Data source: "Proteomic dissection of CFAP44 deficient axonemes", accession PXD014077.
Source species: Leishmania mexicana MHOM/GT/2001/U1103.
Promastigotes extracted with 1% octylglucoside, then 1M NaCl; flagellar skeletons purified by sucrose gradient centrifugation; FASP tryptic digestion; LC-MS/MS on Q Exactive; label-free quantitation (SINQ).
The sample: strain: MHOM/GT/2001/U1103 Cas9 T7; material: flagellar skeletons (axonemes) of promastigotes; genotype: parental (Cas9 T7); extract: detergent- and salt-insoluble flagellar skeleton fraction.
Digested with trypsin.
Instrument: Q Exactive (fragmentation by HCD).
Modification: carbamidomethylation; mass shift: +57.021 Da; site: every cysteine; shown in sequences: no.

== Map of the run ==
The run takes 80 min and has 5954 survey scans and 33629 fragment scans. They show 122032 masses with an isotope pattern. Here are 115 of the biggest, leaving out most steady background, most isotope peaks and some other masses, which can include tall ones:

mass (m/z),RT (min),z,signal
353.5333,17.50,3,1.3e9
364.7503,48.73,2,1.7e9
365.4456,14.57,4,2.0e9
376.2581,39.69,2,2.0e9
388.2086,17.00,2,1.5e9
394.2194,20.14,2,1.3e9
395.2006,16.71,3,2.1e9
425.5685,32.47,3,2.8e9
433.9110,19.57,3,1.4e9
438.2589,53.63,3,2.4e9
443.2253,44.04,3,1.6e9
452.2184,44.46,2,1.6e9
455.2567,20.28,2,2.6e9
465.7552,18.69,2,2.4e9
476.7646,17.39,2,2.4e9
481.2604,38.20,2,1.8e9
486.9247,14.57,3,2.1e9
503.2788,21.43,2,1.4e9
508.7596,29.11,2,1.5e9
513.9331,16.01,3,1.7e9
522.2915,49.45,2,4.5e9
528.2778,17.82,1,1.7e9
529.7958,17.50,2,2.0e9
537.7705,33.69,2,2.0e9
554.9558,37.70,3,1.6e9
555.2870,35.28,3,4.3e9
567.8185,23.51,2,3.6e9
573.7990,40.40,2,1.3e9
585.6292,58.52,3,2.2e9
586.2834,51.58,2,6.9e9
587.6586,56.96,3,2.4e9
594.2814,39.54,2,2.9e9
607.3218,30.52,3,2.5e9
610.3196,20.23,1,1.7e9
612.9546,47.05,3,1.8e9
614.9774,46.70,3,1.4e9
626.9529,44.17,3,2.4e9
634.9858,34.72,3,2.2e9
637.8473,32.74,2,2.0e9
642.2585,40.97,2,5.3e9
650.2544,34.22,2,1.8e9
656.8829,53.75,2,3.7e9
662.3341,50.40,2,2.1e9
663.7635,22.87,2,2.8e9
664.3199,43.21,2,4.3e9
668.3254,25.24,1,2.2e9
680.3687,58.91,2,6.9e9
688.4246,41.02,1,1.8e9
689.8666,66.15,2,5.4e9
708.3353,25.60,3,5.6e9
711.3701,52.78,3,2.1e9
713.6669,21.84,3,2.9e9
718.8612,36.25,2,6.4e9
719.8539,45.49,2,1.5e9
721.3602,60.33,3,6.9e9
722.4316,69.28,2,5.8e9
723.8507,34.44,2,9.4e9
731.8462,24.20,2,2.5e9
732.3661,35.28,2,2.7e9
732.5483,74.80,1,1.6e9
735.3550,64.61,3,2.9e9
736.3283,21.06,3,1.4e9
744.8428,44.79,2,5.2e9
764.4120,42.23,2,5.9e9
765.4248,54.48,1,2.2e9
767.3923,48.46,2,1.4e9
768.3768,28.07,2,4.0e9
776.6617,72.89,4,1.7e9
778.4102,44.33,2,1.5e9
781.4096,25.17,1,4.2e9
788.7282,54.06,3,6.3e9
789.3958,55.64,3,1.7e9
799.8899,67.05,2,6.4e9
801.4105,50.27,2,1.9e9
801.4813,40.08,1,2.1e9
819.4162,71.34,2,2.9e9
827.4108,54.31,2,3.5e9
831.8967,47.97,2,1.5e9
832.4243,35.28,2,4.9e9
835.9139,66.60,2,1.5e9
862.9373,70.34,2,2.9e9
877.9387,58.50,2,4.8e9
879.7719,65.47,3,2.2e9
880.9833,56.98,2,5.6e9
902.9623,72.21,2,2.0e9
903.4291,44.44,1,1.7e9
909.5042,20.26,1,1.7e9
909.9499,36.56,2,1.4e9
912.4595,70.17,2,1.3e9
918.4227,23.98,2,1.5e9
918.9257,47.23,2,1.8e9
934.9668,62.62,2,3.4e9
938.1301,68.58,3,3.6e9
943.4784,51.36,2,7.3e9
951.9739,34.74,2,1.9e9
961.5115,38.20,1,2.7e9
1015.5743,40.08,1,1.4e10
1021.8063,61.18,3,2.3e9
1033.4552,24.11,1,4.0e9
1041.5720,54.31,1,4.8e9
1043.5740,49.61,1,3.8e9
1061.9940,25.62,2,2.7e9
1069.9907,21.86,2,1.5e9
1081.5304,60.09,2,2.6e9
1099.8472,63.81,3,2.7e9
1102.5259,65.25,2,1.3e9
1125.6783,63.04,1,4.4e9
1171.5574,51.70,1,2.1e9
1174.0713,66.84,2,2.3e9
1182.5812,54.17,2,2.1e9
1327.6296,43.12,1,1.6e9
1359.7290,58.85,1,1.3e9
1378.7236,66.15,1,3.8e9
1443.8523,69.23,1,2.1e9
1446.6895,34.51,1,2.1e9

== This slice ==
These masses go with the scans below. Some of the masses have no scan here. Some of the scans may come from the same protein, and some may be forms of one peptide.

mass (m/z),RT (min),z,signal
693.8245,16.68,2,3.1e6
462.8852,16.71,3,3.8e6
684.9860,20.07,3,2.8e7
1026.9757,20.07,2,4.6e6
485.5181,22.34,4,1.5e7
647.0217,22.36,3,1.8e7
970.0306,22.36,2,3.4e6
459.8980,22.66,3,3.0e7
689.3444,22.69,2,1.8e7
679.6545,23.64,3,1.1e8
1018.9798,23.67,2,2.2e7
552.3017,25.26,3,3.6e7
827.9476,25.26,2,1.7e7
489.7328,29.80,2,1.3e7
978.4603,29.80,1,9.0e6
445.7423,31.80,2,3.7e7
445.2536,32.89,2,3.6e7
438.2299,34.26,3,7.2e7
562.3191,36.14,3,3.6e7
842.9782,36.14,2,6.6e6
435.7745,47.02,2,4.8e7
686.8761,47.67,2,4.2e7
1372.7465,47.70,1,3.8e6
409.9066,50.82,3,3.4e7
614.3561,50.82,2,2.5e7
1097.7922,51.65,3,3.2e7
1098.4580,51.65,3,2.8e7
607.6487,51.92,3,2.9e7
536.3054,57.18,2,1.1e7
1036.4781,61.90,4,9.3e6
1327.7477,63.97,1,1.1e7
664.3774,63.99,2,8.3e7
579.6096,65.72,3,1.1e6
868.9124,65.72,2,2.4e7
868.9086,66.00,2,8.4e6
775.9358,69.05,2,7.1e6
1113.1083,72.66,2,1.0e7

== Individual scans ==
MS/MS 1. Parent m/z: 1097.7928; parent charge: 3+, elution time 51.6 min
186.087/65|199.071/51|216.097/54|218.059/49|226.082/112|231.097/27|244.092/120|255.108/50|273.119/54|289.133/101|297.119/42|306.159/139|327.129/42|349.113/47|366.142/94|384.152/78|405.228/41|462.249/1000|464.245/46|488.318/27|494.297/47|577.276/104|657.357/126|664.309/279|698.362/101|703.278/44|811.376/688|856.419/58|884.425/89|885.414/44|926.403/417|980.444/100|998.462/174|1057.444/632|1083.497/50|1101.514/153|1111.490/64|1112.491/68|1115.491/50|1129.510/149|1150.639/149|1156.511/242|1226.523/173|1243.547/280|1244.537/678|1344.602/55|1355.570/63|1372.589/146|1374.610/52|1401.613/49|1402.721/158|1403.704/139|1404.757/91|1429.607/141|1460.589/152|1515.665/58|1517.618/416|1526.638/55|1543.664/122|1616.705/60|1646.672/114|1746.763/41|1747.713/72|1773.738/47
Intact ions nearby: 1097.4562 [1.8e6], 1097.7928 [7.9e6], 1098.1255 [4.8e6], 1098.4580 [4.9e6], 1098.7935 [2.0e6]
Possible sequences:
1. ENANLRDANMDQGNTEGGCSVMDFSDGVMR as its M+1 isotope, almost certain, 99%
From: C2 domain-containing protein (LMXM_33_2540, E9B545)
Annotation: y2 = 306.159, y3 = 405.228, y4 = 462.249, y5 = 577.276, y6 = 664.309, y7 = 811.376, y8 = 926.403, y9 = 1057.444, y10 = 1156.511, y11 = 1243.547, y13 = 1460.589, y14 = 1517.618, y15 = 1646.672, y16 = 1747.713, b2 = 244.092, b6 = 698.362, b8 = 884.425, b9 = 998.462, b10 = 1129.510, b11 = 1244.537, b12 = 1372.589, b13 = 1429.607, b14 = 1543.664, b16 = 1773.738, y2-NH3 = 289.133, b2-H2O = 226.082, b3-H2O = 297.119, b9-H2O = 980.444, b10-H2O = 1111.490, b10-NH3 = 1112.491, b11-H2O = 1226.523, b12-NH3 = 1355.570, b14-NH3 = 1526.638, a2 = 216.097, a10 = 1101.514, a12 = 1344.602, a13 = 1401.613, a14 = 1515.665, int NA = 186.087, int GC = 218.059, int TE = 231.097, int GNT-H2O = 255.108, int GNT = 273.119

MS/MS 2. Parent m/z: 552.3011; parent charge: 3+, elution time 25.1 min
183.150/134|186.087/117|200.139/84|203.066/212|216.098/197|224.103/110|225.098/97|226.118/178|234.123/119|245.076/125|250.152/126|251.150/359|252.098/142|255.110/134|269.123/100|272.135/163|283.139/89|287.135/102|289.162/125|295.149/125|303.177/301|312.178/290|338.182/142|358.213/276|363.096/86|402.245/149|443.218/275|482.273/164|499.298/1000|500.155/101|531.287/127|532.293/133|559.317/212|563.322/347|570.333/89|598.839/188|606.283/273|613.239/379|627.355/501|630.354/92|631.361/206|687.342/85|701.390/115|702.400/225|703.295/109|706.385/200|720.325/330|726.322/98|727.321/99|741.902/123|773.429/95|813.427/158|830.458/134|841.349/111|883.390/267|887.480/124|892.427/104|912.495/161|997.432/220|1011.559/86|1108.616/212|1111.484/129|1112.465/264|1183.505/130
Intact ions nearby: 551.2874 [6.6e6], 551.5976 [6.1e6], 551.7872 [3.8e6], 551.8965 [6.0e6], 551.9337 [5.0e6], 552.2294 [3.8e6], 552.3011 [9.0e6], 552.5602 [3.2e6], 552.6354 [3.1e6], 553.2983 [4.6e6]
Possible sequences:
1. ATASQAPVVDRPSSIR, highly likely, 90%
From: C2 domain-containing protein (LMXM_33_2540, E9B545)
Annotation: y5 = 559.317, y6 2+ = 358.213, y10 2+ = 563.322, y11 2+ = 598.839, y13 2+ = 706.385, y14 2+ = 741.902, y7-NH3 = 813.427, y8-NH3 = 912.495, y9-NH3 = 1011.559, y10-NH3 = 1108.616, b3-H2O = 226.118
Likely co-fragmented peptide: IHSCDLDGQGAPINR [z=3] - b2 = 251.150, y2 = 289.162, b3 = 338.182, y3 = 402.245, y4 = 499.298, y5 = 570.333, b5 = 613.239, y6 = 627.355, b6 = 726.322, b7 = 841.349

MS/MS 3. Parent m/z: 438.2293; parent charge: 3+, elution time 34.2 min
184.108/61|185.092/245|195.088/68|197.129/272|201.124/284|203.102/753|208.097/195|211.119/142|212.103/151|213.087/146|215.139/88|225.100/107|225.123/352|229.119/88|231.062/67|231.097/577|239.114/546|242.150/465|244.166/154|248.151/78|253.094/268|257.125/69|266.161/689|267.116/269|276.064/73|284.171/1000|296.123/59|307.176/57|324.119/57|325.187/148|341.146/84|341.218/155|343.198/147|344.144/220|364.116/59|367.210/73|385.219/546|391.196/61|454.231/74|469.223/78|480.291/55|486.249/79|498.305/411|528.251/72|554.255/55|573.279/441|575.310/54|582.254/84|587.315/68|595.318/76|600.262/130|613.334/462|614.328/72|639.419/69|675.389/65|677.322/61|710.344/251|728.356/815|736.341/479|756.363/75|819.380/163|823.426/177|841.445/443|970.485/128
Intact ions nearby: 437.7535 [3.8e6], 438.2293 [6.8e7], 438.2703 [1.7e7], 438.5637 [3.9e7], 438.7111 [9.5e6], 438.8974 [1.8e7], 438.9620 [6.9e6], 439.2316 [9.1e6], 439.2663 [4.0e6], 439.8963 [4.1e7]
Possible sequences:
1. LQTEIDDLTHK, almost certain, 99%
From: C2 domain-containing protein (LMXM_33_2540, E9B545)
Annotation: y2 = 284.171, y3 = 385.219, y4 = 498.305, y5 = 613.334, y6 = 728.356, y7 = 841.445, y8 = 970.485, b2 = 242.150, b3 = 343.198, y2-H2O = 266.161, y3-H2O = 367.210, y3-H2O 2+ = 184.108, y4-H2O = 480.291, y5-H2O = 595.318, y6-H2O = 710.344, y7-H2O = 823.426, b2-NH3 = 225.123, b3-H2O = 325.187, b4-H2O = 454.231, int LT-H2O = 197.129, int ID-CO = 201.124, int TE-CO = 203.102, int TH-CO = 211.119, int TE-H2O = 213.087, int LT = 215.139, int ID = 229.119, int DD = 231.062, int TE = 231.097, int TH = 239.114, int IDD = 344.144

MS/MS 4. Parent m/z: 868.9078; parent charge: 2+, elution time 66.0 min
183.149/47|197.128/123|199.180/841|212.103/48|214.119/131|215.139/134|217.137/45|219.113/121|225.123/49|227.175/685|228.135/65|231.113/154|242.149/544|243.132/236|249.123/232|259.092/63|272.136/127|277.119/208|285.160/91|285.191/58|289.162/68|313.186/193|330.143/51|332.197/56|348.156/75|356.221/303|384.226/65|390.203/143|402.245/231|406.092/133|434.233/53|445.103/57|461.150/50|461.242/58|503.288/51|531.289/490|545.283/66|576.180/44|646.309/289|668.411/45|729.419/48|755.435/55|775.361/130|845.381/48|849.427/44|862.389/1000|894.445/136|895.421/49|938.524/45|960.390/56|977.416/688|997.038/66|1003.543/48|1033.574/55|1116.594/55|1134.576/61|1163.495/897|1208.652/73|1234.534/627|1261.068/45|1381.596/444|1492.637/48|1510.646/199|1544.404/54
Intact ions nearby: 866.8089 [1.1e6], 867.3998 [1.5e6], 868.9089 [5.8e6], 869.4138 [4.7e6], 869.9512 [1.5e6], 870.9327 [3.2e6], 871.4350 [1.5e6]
Possible sequences:
1. LLEFAWDSEDELNR, almost certain, 99%
From: C2 domain-containing protein (LMXM_33_2540, E9B545)
Annotation: y2 = 289.162, y3 = 402.245, y4 = 531.289, y5 = 646.309, y6 = 775.361, y7 = 862.389, y8 = 977.416, y9 = 1163.495, y10 = 1234.534, y11 = 1381.596, y12 = 1510.646, b2 = 227.175, b3 = 356.221, b4 = 503.288, y2-NH3 = 272.136, y8-NH3 = 960.390, y12-H2O = 1492.637, a2 = 199.180, int LE-CO = 215.139, int FA = 219.113, int LE-H2O = 225.123, int LN = 228.135, int LE = 243.132, int EF-CO = 249.123, int EF = 277.119, int EFA-H2O = 330.143, int EFA = 348.156, int LEF = 390.203, int SEDE = 461.150, int LEFA = 461.242

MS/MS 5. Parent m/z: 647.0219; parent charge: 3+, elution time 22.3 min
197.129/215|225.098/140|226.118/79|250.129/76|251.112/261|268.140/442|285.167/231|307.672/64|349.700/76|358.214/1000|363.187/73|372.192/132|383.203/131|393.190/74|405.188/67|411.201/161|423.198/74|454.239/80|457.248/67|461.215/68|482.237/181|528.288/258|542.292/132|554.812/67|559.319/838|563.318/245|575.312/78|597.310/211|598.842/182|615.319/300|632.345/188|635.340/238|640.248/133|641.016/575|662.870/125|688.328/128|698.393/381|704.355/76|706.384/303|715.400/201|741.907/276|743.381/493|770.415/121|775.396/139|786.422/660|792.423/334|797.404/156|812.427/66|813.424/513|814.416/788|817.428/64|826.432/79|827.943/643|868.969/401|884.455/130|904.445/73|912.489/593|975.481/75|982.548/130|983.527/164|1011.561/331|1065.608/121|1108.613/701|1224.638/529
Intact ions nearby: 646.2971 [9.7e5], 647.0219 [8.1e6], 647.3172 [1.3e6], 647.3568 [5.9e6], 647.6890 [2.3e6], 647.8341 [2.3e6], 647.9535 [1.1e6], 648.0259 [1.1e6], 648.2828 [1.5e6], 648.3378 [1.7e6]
Against scan 2, this peptide measures about 284.16 Da heavier. Recurring here: that scan's y5, y6 2+, y10 2+, y11 2+, y13 2+ and y14 2+.
Possible sequences:
1. QRATASQAPVVDRPSSIR, almost certain, 99%
From: C2 domain-containing protein (LMXM_33_2540, E9B545)
Annotation: y5 = 559.319, y6 2+ = 358.214, y10 2+ = 563.318, y11 2+ = 598.842, y12 2+ = 662.870, y13 2+ = 706.384, y14 2+ = 741.907, y15 2+ = 792.423, y16 2+ = 827.943, b2 = 285.167, b4 = 457.248, b5 = 528.288, b6 = 615.319, b7 = 743.381, b7 2+ = 372.192, b8 = 814.416, b12 = 1224.638, b16 2+ = 826.432, y5-NH3 = 542.292, y6-NH3 = 698.393, y6-NH3 2+ = 349.700, y7-H2O = 812.427, y7-NH3 = 813.424, y8-NH3 = 912.489, y9-NH3 = 1011.561, y10-NH3 = 1108.613, y10-NH3 2+ = 554.812, b2-NH3 = 268.140, b6-H2O = 597.310, b7-H2O 2+ = 363.187, b8-NH3 = 797.404, b16-H2O 2+ = 817.428, a8 = 786.422, p-H2O 3+ = 641.016, int PV = 197.129

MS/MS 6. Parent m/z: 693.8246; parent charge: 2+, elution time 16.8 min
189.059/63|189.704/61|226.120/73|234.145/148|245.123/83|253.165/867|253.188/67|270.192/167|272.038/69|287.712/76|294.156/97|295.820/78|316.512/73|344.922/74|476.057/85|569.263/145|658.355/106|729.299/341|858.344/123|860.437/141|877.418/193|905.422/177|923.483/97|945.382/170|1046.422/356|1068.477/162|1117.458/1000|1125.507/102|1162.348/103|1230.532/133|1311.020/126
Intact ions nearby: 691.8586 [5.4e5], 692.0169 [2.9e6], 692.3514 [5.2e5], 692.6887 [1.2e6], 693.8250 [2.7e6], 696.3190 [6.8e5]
Possible sequences:
1. IRATSECSYGSR, almost certain, 99%
From: C2 domain-containing protein (LMXM_33_2540, E9B545)
Annotation: y5 = 569.263, y6 = 729.299, y7 = 858.344, y8 = 945.382, y9 = 1046.422, y10 = 1117.458, b2 = 270.192, b6 = 658.355, b8 = 905.422, b9 = 1068.477, b10 = 1125.507, y2-NH3 = 245.123, b2-NH3 = 253.165, a8 = 877.418

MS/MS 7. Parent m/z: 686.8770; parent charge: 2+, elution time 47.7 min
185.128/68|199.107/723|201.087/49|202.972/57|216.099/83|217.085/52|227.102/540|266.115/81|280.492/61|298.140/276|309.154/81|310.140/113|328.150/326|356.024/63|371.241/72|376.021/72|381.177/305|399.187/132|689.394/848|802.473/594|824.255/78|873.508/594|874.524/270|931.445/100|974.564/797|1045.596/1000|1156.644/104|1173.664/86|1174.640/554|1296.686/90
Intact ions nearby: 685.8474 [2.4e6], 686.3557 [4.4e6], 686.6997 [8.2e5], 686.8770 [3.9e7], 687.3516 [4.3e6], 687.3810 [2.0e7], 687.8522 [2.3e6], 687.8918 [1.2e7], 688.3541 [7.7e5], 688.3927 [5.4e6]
Possible sequences:
1. TPEATALSQLSVR, almost certain, 99%
From: C2 domain-containing protein (LMXM_33_2540, E9B545)
Annotation: y6 = 689.394, y7 = 802.473, y8 = 873.508, y9 = 974.564, y10 = 1045.596, y11 = 1174.640, b2 = 199.107, b3 = 328.150, b4 = 399.187, b3-H2O = 310.140, b4-H2O = 381.177, int AL = 185.128, int EA = 201.087, int SQ = 216.099, int PE = 227.102, int PEA = 298.140

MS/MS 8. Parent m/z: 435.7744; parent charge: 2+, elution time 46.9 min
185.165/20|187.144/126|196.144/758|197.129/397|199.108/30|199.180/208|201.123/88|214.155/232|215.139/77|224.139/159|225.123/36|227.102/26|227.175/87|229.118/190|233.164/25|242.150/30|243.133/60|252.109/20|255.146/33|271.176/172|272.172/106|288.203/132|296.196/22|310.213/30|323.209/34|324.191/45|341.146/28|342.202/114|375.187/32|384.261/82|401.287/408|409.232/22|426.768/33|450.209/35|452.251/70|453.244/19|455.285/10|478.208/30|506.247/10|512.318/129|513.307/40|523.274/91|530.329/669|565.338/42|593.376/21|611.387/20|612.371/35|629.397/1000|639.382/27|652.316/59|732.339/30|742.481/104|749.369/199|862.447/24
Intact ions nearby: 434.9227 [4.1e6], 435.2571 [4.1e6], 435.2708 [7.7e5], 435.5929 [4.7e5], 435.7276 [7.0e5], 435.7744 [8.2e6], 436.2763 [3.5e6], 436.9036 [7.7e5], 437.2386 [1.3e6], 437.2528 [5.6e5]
Possible sequences:
1. QIVELLR, almost certain, 98%
From: C2 domain-containing protein (LMXM_33_2540, E9B545)
Annotation: y2 = 288.203, y3 = 401.287, y4 = 530.329, y5 = 629.397, y6 = 742.481, b2 = 242.150, y2-NH3 = 271.176, y3-NH3 = 384.261, y4-H2O = 512.318, y4-NH3 = 513.307, y5-H2O = 611.387, y5-NH3 = 612.371, b2-H2O = 224.139, b2-NH3 = 225.123, b3-H2O = 323.209, b3-NH3 = 324.191, b4-H2O = 452.251, b5-H2O = 565.338, a2 = 214.155, p-H2O 2+ = 426.768, int VE-CO = 201.123, int EL-CO = 215.139, int VE = 229.118, int EL = 243.133, int IVE = 342.202, int IVEL = 455.285
Likely co-fragmented peptide: LLLTLPENHPR [z=3] - b2 = 227.175, y2 = 272.172, y3 = 409.232, y4 = 523.274, y5 = 652.316, y6 = 749.369, y7 = 862.447

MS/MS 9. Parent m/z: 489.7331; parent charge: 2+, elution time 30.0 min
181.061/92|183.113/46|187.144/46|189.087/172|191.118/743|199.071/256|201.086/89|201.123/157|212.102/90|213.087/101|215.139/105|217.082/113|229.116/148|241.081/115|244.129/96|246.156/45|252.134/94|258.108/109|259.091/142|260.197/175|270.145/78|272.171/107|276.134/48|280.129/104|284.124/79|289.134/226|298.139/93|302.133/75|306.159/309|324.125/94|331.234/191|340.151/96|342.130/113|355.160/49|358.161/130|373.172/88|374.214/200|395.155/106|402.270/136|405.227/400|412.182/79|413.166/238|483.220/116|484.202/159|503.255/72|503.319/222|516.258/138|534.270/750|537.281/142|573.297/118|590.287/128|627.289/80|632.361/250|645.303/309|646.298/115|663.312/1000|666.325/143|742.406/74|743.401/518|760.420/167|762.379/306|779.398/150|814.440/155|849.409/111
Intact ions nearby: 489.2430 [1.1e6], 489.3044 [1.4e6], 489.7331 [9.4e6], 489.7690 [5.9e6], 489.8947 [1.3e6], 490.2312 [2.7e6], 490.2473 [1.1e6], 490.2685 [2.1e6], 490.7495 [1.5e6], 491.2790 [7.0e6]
Possible sequences:
1. ESVEEVMR, almost certain, 99%
From: C2 domain-containing protein (LMXM_33_2540, E9B545)
Annotation: y2 = 306.159, y3 = 405.227, y4 = 534.270, y5 = 663.312, y6 = 762.379, y7 = 849.409, b2 = 217.082, y2-NH3 = 289.134, y4-H2O = 516.258, y5-H2O = 645.303, b2-H2O = 199.071, b3-H2O = 298.139, a2 = 189.087, int VEE-H2O = 340.151, int VEE = 358.161
Likely co-fragmented peptide: AFQETAALK [z=2] - y2 = 260.197, y3 = 331.234, y4 = 402.270, y5 = 503.319, y6 = 632.361, y7 = 760.420

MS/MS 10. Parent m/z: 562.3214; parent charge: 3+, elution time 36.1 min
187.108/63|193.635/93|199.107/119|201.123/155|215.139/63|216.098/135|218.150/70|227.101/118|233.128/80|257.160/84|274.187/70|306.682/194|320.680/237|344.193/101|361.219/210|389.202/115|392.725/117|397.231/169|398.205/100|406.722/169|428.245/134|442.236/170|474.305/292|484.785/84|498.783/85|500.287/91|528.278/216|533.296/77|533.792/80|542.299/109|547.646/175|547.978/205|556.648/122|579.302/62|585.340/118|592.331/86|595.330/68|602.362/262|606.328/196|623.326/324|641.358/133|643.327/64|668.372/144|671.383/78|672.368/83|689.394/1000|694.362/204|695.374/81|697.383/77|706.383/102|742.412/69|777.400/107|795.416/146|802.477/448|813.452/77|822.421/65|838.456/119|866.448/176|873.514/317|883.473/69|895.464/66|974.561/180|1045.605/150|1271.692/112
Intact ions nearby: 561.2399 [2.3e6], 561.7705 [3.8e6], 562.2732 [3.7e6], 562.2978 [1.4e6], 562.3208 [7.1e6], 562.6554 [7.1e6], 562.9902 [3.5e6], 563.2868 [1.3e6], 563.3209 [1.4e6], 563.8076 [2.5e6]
Relative to scan 7, this peptide measures about 312.20 Da heavier. Shared peaks include that scan's y6, y7, y8, y9 and y10.
Possible sequences:
1. RRTPEATALSQLSVR, almost certain, 99%
From: C2 domain-containing protein (LMXM_33_2540, E9B545)
Annotation: y2 = 274.187, y3 = 361.219, y4 = 474.305, y5 = 602.362, y6 = 689.394, y7 = 802.477, y8 = 873.514, y9 = 974.561, y10 = 1045.605, y12 = 1271.692, b5 2+ = 320.680, b7 2+ = 406.722, b8 = 883.473, b8 2+ = 442.236, b9 2+ = 498.783, b10 2+ = 542.299, b11 2+ = 606.328, b13 2+ = 706.383, y2-NH3 = 257.160, y3-NH3 = 344.193, y5-NH3 = 585.340, y6-H2O = 671.383, y6-NH3 = 672.368, b3-NH3 = 397.231, b5-NH3 = 623.326, b6-NH3 = 694.362, b7-NH3 = 795.416, b7-NH3 2+ = 398.205, b8-NH3 = 866.448, b10-H2O 2+ = 533.296, b13-H2O 2+ = 697.383, p-NH3 3+ = 556.648, int SV = 187.108, int TP = 199.107, int LS = 201.123, int SQ = 216.098, int PE = 227.101

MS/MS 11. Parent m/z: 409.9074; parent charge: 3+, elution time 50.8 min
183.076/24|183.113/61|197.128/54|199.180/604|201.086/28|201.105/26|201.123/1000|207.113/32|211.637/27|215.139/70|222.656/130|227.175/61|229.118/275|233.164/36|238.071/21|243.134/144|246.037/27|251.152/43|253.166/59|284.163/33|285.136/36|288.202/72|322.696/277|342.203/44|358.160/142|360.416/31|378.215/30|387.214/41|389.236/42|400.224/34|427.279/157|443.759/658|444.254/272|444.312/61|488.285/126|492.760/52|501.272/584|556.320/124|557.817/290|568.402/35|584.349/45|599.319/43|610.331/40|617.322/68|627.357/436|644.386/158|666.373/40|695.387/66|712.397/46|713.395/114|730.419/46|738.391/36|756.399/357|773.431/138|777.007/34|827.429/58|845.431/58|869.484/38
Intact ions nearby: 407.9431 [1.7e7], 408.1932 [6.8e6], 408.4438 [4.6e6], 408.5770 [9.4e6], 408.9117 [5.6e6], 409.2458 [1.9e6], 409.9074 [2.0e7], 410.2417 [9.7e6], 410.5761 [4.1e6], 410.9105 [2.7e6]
Possible sequences:
1. LLDLEAELRR, almost certain, 99%
From: C2 domain-containing protein (LMXM_33_2540, E9B545)
Annotation: y3 = 444.312, y3 2+ = 222.656, y5 = 644.386, y5 2+ = 322.696, y6 = 773.431, y6 2+ = 387.214, y7 2+ = 443.759, y8 2+ = 501.272, y9 2+ = 557.817, b2 = 227.175, b3 = 342.203, y3-NH3 = 427.279, y4-NH3 = 556.320, y5-NH3 = 627.357, y6-NH3 = 756.399, y6-H2O 2+ = 378.215, y7-NH3 = 869.484, y8-NH3 2+ = 492.760, a2 = 199.180, int EA-H2O = 183.076, int EA = 201.086, int LD-CO = 201.123, int LE-CO = 215.139, int LD = 229.118, int LE = 243.134, int DLE = 358.160

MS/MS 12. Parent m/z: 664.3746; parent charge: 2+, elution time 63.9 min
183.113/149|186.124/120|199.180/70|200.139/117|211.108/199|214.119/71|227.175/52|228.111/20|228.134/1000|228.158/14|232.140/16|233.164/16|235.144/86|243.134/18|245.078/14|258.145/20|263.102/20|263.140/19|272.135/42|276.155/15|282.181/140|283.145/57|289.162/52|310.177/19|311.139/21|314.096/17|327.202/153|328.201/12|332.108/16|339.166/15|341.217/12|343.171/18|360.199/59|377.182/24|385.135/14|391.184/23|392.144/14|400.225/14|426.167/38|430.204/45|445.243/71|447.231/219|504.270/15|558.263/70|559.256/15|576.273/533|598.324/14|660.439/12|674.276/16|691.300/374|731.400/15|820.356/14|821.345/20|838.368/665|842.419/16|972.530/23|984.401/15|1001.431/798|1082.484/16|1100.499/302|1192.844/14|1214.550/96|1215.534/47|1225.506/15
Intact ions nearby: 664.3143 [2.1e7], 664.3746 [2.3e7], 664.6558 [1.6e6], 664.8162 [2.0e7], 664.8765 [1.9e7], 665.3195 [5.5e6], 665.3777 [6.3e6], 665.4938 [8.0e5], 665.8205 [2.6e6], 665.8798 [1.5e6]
Possible sequences:
1. ILELQNLIDEK, highly likely, 90%
From: C2 domain-containing protein (LMXM_33_2540, E9B545)
Annotation: y2 = 276.155, y3 = 391.184, y4 = 504.270, y6 = 731.400, y8 = 972.530, b2 = 227.175, y2-H2O = 258.145, y7-NH3 = 842.419, a2 = 199.180
Likely co-fragmented peptide: INVYFDESAGGR [z=2] - b2 = 228.134, y2 = 232.140, y3 = 289.162, b3 = 327.202, y4 = 360.199, y5 = 447.231, y6 = 576.273, y7 = 691.300, y8 = 838.368, y9 = 1001.431, y10 = 1100.499, y11 = 1214.550

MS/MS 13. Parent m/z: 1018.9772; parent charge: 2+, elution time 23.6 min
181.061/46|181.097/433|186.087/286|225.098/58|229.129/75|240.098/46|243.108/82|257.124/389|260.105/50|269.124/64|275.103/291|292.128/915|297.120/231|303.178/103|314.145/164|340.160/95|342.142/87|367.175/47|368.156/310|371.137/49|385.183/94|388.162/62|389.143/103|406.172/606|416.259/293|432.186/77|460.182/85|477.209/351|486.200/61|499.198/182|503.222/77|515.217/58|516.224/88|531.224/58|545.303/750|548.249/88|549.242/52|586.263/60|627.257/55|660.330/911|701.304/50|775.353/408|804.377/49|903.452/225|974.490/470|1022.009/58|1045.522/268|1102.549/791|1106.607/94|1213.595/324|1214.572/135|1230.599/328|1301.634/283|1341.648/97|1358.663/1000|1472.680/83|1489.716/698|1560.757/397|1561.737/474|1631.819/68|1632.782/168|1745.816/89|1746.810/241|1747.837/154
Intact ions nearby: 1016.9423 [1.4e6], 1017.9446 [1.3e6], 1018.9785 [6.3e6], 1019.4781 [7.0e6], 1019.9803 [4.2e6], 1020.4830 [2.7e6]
Possible sequences:
1. YQNAAMGAQGAAKDDEIQR, almost certain, 99%
From: C2 domain-containing protein (LMXM_33_2540, E9B545)
Annotation: y2 = 303.178, y3 = 416.259, y4 = 545.303, y5 = 660.330, y6 = 775.353, y7 = 903.452, y8 = 974.490, y9 = 1045.522, y10 = 1102.549, y11 = 1230.599, y12 = 1301.634, y13 = 1358.663, y14 = 1489.716, y15 = 1560.757, y17 = 1745.816, b2 = 292.128, b3 = 406.172, b4 = 477.209, b5 = 548.249, y11-NH3 = 1213.595, y13-NH3 = 1341.648, y14-NH3 = 1472.680, b2-NH3 = 275.103, b3-H2O = 388.162, b3-NH3 = 389.143, b4-NH3 = 460.182, b5-NH3 = 531.224, int NA = 186.087, int QN = 243.108, int NAA = 257.124, int AMG = 260.105, int QNA = 314.145, int QNAA = 385.183

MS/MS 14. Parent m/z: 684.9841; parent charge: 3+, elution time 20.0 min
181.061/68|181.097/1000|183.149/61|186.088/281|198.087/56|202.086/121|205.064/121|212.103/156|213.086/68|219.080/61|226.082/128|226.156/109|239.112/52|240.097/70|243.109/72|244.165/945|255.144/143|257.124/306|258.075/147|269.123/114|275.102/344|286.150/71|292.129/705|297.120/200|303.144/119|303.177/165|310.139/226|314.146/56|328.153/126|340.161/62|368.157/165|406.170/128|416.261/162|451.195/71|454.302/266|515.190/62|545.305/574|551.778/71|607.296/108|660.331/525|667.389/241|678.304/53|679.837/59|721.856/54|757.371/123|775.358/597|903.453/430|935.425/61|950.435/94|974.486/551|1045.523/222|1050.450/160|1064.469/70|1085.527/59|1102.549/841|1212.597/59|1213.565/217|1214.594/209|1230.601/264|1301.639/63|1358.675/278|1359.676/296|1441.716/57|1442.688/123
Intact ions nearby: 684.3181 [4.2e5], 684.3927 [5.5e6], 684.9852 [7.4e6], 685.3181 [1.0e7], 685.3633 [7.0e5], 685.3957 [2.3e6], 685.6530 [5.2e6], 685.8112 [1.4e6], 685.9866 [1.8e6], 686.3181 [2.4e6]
Against scan 13, this peptide measures about 15.99 Da heavier. Shared peaks include scan 13's y6, y7, y8, y9, y10, y11, y12 and y13.
Possible sequences:
1. YQNAAM(+15.99)GAQGAAKDDEIQR, almost certain, 99%
From: C2 domain-containing protein (LMXM_33_2540, E9B545)
Annotation: y2 = 303.177, y3 = 416.261, y4 = 545.305, y5 = 660.331, y6 = 775.358, y7 = 903.453, y8 = 974.486, y9 = 1045.523, y10 = 1102.549, y10 2+ = 551.778, y11 = 1230.601, y12 = 1301.639, y13 = 1358.675, y13 2+ = 679.837, b2 = 292.129, b3 = 406.170, y2-NH3 = 286.150, y10-NH3 = 1085.527, y11-H2O = 1212.597, y11-NH3 2+ = 607.296, b2-NH3 = 275.102, b13-CH4SO = 1214.594, int NA = 186.088, int M(+15.99)G = 205.064, int AM(+15.99) = 219.080, int QN = 243.109, int NAA = 257.124, int QNA = 314.146, y13 isotope = 1359.676

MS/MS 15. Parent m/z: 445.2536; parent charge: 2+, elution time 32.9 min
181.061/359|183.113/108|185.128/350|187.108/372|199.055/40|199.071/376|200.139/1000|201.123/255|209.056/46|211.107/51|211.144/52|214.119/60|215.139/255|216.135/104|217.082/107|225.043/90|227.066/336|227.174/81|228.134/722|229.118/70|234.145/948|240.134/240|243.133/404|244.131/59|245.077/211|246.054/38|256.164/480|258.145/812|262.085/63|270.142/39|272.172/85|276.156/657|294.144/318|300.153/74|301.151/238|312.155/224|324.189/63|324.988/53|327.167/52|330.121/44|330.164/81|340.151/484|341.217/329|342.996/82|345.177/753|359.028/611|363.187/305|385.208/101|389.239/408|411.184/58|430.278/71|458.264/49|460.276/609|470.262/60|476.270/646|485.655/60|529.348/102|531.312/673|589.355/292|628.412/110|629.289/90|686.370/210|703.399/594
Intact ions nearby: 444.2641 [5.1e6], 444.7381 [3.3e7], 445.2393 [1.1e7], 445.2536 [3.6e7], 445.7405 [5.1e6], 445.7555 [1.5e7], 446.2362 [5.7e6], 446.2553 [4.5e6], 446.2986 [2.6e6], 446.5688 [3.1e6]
Possible sequences:
1. SVNILESK, almost certain, 99%
From: C2 domain-containing protein (LMXM_33_2540, E9B545)
Annotation: y2 = 234.145, y3 = 363.187, y4 = 476.270, y5 = 589.355, y6 = 703.399, b2 = 187.108, b3 = 301.151, y2-H2O = 216.135, y3-H2O = 345.177, y4-H2O = 458.264, y6-NH3 = 686.370, int LES-H2O = 312.155, int LES = 330.164, int NIL = 341.217, int NILE = 470.262

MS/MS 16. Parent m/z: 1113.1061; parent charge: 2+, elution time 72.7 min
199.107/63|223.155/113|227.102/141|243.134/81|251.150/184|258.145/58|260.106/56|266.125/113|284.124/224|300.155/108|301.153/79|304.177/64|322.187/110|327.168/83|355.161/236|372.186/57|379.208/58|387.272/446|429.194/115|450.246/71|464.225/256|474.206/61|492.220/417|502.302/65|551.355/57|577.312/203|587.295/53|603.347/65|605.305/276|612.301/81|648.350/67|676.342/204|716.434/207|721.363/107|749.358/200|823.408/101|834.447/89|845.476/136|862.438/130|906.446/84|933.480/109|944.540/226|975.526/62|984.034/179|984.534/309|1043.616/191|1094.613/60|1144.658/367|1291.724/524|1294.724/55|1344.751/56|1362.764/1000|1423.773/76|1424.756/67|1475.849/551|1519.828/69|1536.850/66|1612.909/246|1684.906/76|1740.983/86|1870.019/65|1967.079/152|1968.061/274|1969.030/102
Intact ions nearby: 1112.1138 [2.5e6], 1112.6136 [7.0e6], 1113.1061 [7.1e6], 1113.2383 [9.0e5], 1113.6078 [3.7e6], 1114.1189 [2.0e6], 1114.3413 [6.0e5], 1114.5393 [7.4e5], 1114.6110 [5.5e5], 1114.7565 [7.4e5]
Possible sequences:
1. SAVPEGAHLAFTVVELTDVLR as its M+1 isotope, almost certain, 99%
From: C2 domain-containing protein (LMXM_33_2540, E9B545)
Annotation: y3 = 387.272, y4 = 502.302, y5 = 603.347, y6 = 716.434, y7 = 845.476, y8 = 944.540, y9 = 1043.616, y10 = 1144.658, y11 = 1291.724, y12 = 1362.764, y13 = 1475.849, y14 = 1612.909, y16 = 1740.983, y17 = 1870.019, y18 = 1967.079, y18 2+ = 984.034, b3 = 258.145, b7 = 612.301, b8 = 749.358, b9 = 862.438, b10 = 933.480, y12-H2O = 1344.751, y18-NH3 2+ = 975.526, a8 = 721.363, a9 = 834.447, int PE-CO = 199.107, int HL-CO = 223.155, int PE = 227.102, int EL = 243.134, int HL = 251.150, int GAH = 266.125, int PEG = 284.124, int AHL = 322.187, int PEGA = 355.161, int GAHL = 379.208, int PEGAH = 492.220, int PEGAHL = 605.305, y18 2+ isotope = 984.534

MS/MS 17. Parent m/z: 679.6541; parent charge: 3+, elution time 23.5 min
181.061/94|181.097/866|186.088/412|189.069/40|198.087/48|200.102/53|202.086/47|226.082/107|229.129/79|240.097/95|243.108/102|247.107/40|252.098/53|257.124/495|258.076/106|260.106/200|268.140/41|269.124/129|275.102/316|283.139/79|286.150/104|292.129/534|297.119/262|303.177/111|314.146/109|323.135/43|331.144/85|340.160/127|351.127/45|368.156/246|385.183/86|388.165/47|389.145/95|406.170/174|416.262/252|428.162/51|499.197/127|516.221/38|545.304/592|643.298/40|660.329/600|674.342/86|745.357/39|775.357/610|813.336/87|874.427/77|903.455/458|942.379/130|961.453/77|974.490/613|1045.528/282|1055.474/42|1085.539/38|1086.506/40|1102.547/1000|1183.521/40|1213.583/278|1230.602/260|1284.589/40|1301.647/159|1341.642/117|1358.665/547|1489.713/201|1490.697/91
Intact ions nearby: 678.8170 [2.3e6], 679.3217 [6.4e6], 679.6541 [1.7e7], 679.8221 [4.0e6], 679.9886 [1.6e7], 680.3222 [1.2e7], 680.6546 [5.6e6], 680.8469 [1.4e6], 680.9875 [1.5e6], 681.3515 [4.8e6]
The same neutral mass as scan 13, at another charge and at about the same time. Recurring here: scan 13's y7, y8, y9, y10, y11, y12, y13 and y14.
Possible sequences:
1. YQNAAMGAQGAAKDDEIQR, almost certain, 99%
From: C2 domain-containing protein (LMXM_33_2540, E9B545)
Annotation: y2 = 303.177, y3 = 416.262, y4 = 545.304, y5 = 660.329, y6 = 775.357, y7 = 903.455, y8 = 974.490, y9 = 1045.528, y10 = 1102.547, y11 = 1230.602, y12 = 1301.647, y13 = 1358.665, y14 = 1489.713, y14 2+ = 745.357, b2 = 292.129, b3 = 406.170, y2-NH3 = 286.150, y5-NH3 = 643.298, y11-NH3 = 1213.583, y13-NH3 = 1341.642, b2-NH3 = 275.102, b3-H2O = 388.165, b3-NH3 = 389.145, int NA = 186.088, int MG = 189.069, int AQ = 200.102, int QN = 243.108, int NAA = 257.124, int AMG = 260.106, int QNA = 314.146, int AAMG = 331.144, int QNAA = 385.183

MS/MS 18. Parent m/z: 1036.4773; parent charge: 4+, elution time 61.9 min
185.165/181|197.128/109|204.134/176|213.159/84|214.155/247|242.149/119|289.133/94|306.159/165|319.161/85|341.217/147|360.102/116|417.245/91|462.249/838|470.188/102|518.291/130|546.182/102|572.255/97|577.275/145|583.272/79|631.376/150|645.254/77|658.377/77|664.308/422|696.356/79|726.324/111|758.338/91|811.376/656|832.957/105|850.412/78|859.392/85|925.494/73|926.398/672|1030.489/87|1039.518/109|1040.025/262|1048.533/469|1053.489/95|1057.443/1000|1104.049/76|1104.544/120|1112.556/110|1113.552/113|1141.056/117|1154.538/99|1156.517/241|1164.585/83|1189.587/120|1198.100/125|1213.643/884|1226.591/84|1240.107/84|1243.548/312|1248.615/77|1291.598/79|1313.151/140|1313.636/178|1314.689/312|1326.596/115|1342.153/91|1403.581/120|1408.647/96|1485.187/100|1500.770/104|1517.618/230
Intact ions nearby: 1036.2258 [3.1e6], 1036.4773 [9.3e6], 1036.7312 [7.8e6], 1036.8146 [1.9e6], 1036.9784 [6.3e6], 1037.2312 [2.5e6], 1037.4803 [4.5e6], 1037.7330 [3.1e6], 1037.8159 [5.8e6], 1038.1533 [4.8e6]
Possible sequences:
1. QIVELLRENANLRDANMDQGNTEGGCSVMDFSDGVMR as its M+1 isotope, almost certain, 98%
From: C2 domain-containing protein (LMXM_33_2540, E9B545)
Annotation: y2 = 306.159, y4 = 462.249, y5 = 577.275, y6 = 664.308, y7 = 811.376, y8 = 926.398, y9 = 1057.443, y10 = 1156.517, y11 = 1243.548, y12 = 1403.581, y14 = 1517.618, b2 = 242.149, b3 = 341.217, b14 2+ = 832.957, b16 2+ = 925.494, b18 2+ = 1048.533, b19 2+ = 1112.556, b20 2+ = 1141.056, b21 2+ = 1198.100, b22 2+ = 1248.615, b23 2+ = 1313.151, y2-NH3 = 289.133, b18-H2O 2+ = 1039.518, b18-NH3 2+ = 1040.025, b19-NH3 2+ = 1104.049, b21-NH3 2+ = 1189.587, b22-NH3 2+ = 1240.107, b27-NH3 2+ = 1485.187, a2 = 214.155, int IV-CO = 185.165, int IV = 213.159, b19-NH3 2+ isotope = 1104.544

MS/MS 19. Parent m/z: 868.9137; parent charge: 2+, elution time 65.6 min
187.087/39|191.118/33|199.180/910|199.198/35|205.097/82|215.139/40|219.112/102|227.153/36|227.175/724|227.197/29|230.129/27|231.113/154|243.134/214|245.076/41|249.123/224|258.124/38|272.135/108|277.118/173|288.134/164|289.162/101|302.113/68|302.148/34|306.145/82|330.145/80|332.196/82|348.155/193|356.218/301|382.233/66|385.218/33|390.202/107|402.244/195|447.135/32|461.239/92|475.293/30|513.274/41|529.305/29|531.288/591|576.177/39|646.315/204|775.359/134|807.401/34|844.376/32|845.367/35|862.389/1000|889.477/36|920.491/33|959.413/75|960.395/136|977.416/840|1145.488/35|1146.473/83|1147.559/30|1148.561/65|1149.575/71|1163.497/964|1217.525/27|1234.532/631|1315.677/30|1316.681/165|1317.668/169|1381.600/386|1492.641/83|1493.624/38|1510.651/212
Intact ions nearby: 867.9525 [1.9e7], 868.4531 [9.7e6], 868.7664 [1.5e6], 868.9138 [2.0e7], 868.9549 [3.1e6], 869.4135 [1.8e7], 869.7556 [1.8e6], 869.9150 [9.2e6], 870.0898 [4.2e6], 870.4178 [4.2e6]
The same precursor as scan 4 and at about the same time. Recurring here: scan 4's y5, y6, y7, y8, y9, y10, y11 and y12.
Possible sequences:
1. LLEFAWDSEDELNR, almost certain, 99%
From: C2 domain-containing protein (LMXM_33_2540, E9B545)
Annotation: y2 = 289.162, y3 = 402.244, y4 = 531.288, y5 = 646.315, y6 = 775.359, y7 = 862.389, y8 = 977.416, y9 = 1163.497, y10 = 1234.532, y11 = 1381.600, y12 = 1510.651, b2 = 227.175, b3 = 356.218, y2-NH3 = 272.135, y3-NH3 = 385.218, y4-H2O = 513.274, y7-H2O = 844.376, y7-NH3 = 845.367, y8-H2O = 959.413, y8-NH3 = 960.395, y9-H2O = 1145.488, y9-NH3 = 1146.473, y12-H2O = 1492.641, y12-NH3 = 1493.624, a2 = 199.180, int FA-CO = 191.118, int LE-CO = 215.139, int FA = 219.112, int AW-CO = 230.129, int LE = 243.134, int ED = 245.076, int EF-CO = 249.123, int AW = 258.124, int EF = 277.118, int WD = 302.113, int EFA-H2O = 330.145, int EFA = 348.155, int LEF = 390.202, int DSED = 447.135, int LEFA = 461.239

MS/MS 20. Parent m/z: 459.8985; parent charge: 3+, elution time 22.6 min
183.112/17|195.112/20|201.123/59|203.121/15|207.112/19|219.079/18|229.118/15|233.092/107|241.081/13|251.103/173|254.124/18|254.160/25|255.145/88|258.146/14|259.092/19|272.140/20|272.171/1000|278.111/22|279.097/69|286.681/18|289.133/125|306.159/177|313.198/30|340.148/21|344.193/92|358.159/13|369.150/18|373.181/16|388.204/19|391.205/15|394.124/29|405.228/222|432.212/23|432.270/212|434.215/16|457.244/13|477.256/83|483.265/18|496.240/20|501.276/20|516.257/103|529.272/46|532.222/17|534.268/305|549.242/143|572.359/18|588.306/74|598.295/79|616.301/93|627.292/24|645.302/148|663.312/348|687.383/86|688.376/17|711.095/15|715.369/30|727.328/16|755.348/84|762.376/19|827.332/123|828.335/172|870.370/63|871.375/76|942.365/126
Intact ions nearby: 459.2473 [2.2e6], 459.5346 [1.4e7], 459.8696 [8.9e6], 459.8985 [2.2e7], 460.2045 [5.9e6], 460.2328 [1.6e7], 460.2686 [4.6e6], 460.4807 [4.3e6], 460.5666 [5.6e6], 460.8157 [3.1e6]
Relative to scan 9, this peptide measures about 399.22 Da heavier. Shared peaks include scan 9's y2, y3, y4, y5 and y6. Moved by the same mass: scan 9's b2 to 616.301 (b5 here).
Possible sequences:
1. DKRESVEEVMR, almost certain, 99%
From: C2 domain-containing protein (LMXM_33_2540, E9B545)
Annotation: y2 = 306.159, y3 = 405.228, y3 2+ = 203.121, y4 = 534.268, y5 = 663.312, y6 = 762.376, b4 = 529.272, b5 = 616.301, b6 = 715.369, y2-NH3 = 289.133, y3-NH3 = 388.204, y4-H2O = 516.257, y5-H2O = 645.302, y6-NH3 2+ = 373.181, b5-H2O = 598.295, a4 = 501.276, a5 = 588.306, int VEE-H2O = 340.148, int VEE = 358.159

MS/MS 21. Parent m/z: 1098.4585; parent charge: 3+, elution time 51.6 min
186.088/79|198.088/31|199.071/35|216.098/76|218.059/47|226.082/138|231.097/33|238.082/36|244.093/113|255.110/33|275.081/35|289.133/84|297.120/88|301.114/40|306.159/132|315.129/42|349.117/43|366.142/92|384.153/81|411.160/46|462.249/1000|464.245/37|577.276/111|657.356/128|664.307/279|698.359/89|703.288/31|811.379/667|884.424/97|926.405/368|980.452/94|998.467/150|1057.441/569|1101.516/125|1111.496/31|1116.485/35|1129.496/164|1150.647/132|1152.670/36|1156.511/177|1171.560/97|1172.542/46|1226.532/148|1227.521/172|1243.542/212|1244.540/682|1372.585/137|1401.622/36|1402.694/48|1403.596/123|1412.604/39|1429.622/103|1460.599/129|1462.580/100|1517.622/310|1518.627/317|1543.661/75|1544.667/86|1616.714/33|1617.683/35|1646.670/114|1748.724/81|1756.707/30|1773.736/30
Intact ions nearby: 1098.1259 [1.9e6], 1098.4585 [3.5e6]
Possible sequences:
1. ENANLRDANMDQGNTEGGCSVMDFSDGVMR as its M+3 isotope, highly likely, 95%
From: C2 domain-containing protein (LMXM_33_2540, E9B545)
Annotation: y2 = 306.159, y4 = 462.249, y5 = 577.276, y6 = 664.307, y7 = 811.379, y8 = 926.405, y9 = 1057.441, y10 = 1156.511, y11 = 1243.542, y12 = 1403.596, y13 = 1460.599, y14 = 1517.622, y15 = 1646.670, b2 = 244.093, b3 = 315.129, b6 = 698.359, b8 = 884.424, b9 = 998.467, b10 = 1129.496, b11 = 1244.540, b12 = 1372.585, b13 = 1429.622, b14 = 1543.661, b16 = 1773.736, y2-NH3 = 289.133, b2-H2O = 226.082, b3-H2O = 297.120, b4-H2O = 411.160, b9-H2O = 980.452, b10-H2O = 1111.496, b11-H2O = 1226.532, b11-NH3 = 1227.521, b13-NH3 = 1412.604, b16-NH3 = 1756.707, a2 = 216.098, a10 = 1101.516, a13 = 1401.622, int NA = 186.088, int GC = 218.059, int TE = 231.097, int GGC = 275.081, int DAN = 301.114, y14 isotope = 1518.627, b14 isotope = 1544.667

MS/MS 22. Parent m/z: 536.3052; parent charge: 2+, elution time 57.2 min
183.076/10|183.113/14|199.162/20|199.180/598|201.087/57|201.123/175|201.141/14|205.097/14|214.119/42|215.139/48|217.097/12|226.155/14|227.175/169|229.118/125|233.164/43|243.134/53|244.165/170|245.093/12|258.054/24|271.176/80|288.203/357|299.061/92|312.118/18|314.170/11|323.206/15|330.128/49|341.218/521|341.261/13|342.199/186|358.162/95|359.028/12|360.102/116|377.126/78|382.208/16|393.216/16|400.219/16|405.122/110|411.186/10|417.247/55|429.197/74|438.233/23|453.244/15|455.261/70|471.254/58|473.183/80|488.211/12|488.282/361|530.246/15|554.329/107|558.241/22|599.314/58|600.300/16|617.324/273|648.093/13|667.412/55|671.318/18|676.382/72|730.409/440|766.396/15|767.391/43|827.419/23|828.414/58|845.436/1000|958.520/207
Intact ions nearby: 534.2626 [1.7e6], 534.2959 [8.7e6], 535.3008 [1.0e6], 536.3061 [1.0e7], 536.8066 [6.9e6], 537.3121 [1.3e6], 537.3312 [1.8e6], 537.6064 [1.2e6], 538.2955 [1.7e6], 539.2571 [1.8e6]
Relative to scan 11, this peptide measures about 156.10 Da lighter. The peaks in common include scan 11's b2 and b3. Shifted by that mass: scan 11's y3 to 288.203 (y2 here), y5 to 488.282 (y4 here), y6 to 617.324 (y5 here).
Possible sequences:
1. LLDLEAELR, more likely than not, 80%
2. ILDLEAELR, less likely, 15%
Mass alone cannot separate the I and L versions.
From: C2 domain-containing protein (LMXM_33_2540, E9B545)
Annotation for the first candidate: y2 = 288.203, y3 = 417.247, y4 = 488.282, y5 = 617.324, y6 = 730.409, y7 = 845.436, y8 = 958.520, b2 = 227.175, b3 = 342.199, y2-NH3 = 271.176, y3-NH3 = 400.219, y4-NH3 = 471.254, y5-H2O = 599.314, y5-NH3 = 600.300, y7-H2O = 827.419, y7-NH3 = 828.414, b7-H2O = 766.396, a2 = 199.180, int EA-H2O = 183.076, int EA = 201.087, int LD-CO = 201.123, int LE-CO = 215.139, int LD = 229.118, int LE = 243.134, int EAE-H2O = 312.118, int LEA = 314.170, int EAE = 330.128, int DLE = 358.162, int DLEA = 429.197

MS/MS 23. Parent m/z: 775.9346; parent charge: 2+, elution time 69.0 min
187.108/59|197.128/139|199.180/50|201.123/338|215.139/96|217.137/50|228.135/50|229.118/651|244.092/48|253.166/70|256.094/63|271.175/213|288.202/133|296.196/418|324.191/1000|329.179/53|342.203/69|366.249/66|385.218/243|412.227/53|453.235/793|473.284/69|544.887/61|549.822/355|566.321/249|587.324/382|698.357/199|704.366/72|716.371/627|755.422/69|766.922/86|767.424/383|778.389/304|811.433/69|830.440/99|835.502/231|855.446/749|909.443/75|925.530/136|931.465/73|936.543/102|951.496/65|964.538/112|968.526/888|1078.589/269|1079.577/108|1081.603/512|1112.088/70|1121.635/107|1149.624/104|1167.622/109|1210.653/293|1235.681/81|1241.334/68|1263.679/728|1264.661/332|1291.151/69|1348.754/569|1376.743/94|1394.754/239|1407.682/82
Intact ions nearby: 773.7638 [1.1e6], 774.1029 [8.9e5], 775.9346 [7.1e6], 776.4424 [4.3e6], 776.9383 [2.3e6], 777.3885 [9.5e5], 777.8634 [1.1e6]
Possible sequences:
1. (-17.03)-QIVELLRENANLR, almost certain, 99%
From: C2 domain-containing protein (LMXM_33_2540, E9B545)
Annotation: y2 = 288.202, y4 = 473.284, y5 = 587.324, y6 = 716.371, y9 2+ = 549.822, b3 = 324.191, b4 = 453.235, b5 = 566.321, b7 = 835.502, b8 = 964.538, b9 = 1078.589, b10 = 1149.624, b11 = 1263.679, b12 = 1376.743, y2-NH3 = 271.175, y3-NH3 = 385.218, y6-H2O = 698.357, y7-NH3 = 855.446, y8-NH3 = 968.526, y9-NH3 = 1081.603, y10-NH3 = 1210.653, a2 = 197.128, a3 = 296.196, a10 = 1121.635, a11 = 1235.681, a12 = 1348.754, p-H2O 2+ = 766.922, p-NH3 2+ = 767.424, int VE-CO = 201.123, int NL = 228.135, int VE = 229.118, int EN = 244.092, int IVE = 342.203

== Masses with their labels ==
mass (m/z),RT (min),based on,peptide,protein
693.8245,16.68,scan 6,IRATSECSYGSR,C2 domain-containing protein (E9B545)
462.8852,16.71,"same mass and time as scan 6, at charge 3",IRATSECSYGSR,C2 domain-containing protein (E9B545)
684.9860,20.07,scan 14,YQNAAM(+15.99)GAQGAAKDDEIQR,C2 domain-containing protein (E9B545)
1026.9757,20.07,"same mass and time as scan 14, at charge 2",YQNAAM(+15.99)GAQGAAKDDEIQR,C2 domain-containing protein (E9B545)
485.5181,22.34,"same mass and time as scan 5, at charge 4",QRATASQAPVVDRPSSIR,C2 domain-containing protein (E9B545)
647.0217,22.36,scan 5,QRATASQAPVVDRPSSIR,C2 domain-containing protein (E9B545)
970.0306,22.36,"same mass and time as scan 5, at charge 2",QRATASQAPVVDRPSSIR,C2 domain-containing protein (E9B545)
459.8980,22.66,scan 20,DKRESVEEVMR,C2 domain-containing protein (E9B545)
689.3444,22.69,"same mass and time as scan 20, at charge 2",DKRESVEEVMR,C2 domain-containing protein (E9B545)
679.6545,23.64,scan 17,YQNAAMGAQGAAKDDEIQR,C2 domain-containing protein (E9B545)
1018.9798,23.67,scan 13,YQNAAMGAQGAAKDDEIQR,C2 domain-containing protein (E9B545)
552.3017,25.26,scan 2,ATASQAPVVDRPSSIR,C2 domain-containing protein (E9B545)
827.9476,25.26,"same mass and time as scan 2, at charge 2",ATASQAPVVDRPSSIR,C2 domain-containing protein (E9B545)
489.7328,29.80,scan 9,ESVEEVMR,C2 domain-containing protein (E9B545)
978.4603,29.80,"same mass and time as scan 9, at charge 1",ESVEEVMR,C2 domain-containing protein (E9B545)
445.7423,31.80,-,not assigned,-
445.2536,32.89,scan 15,SVNILESK,C2 domain-containing protein (E9B545)
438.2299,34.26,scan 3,LQTEIDDLTHK,C2 domain-containing protein (E9B545)
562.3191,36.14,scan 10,RRTPEATALSQLSVR,C2 domain-containing protein (E9B545)
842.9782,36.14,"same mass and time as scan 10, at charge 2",RRTPEATALSQLSVR,C2 domain-containing protein (E9B545)
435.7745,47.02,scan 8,QIVELLR,C2 domain-containing protein (E9B545)
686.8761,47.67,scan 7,TPEATALSQLSVR,C2 domain-containing protein (E9B545)
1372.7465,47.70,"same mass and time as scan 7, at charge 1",TPEATALSQLSVR,C2 domain-containing protein (E9B545)
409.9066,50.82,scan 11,LLDLEAELRR,C2 domain-containing protein (E9B545)
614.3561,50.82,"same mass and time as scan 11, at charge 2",LLDLEAELRR,C2 domain-containing protein (E9B545)
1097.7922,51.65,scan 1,ENANLRDANMDQGNTEGGCSVMDFSDGVMR as its M+1 isotope,C2 domain-containing protein (E9B545)
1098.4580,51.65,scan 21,ENANLRDANMDQGNTEGGCSVMDFSDGVMR as its M+3 isotope,C2 domain-containing protein (E9B545)
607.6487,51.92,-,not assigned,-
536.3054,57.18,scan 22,LLDLEAELR (I or L uncertain),C2 domain-containing protein (E9B545)
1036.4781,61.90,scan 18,QIVELLRENANLRDANMDQGNTEGGCSVMDFSDGVMR as its M+1 isotope,C2 domain-containing protein (E9B545)
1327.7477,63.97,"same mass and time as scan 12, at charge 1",ILELQNLIDEK,C2 domain-containing protein (E9B545)
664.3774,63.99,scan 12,ILELQNLIDEK,C2 domain-containing protein (E9B545)
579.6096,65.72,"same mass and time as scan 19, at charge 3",LLEFAWDSEDELNR,C2 domain-containing protein (E9B545)
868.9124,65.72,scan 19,LLEFAWDSEDELNR,C2 domain-containing protein (E9B545)
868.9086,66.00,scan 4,LLEFAWDSEDELNR,C2 domain-containing protein (E9B545)
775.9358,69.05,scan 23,(-17.03)-QIVELLRENANLR,C2 domain-containing protein (E9B545)
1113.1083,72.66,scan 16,SAVPEGAHLAFTVVELTDVLR as its M+1 isotope,C2 domain-containing protein (E9B545)

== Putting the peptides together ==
- Scans 1, 2, 3, 4, 5, 6, 7, 8, 9, 10, 11, 12, 13, 14, 15, 16, 17, 18, 19, 20, 21, 22 and 23: 19 peptides of C2 domain-containing protein (LMXM_33_2540, E9B545). These scans cover residues 351-361, 378-405, 426-435, 457-493, 497-521, 528-546, 550-557, 624-634, 668-682 and 690-710 of its 869 residues.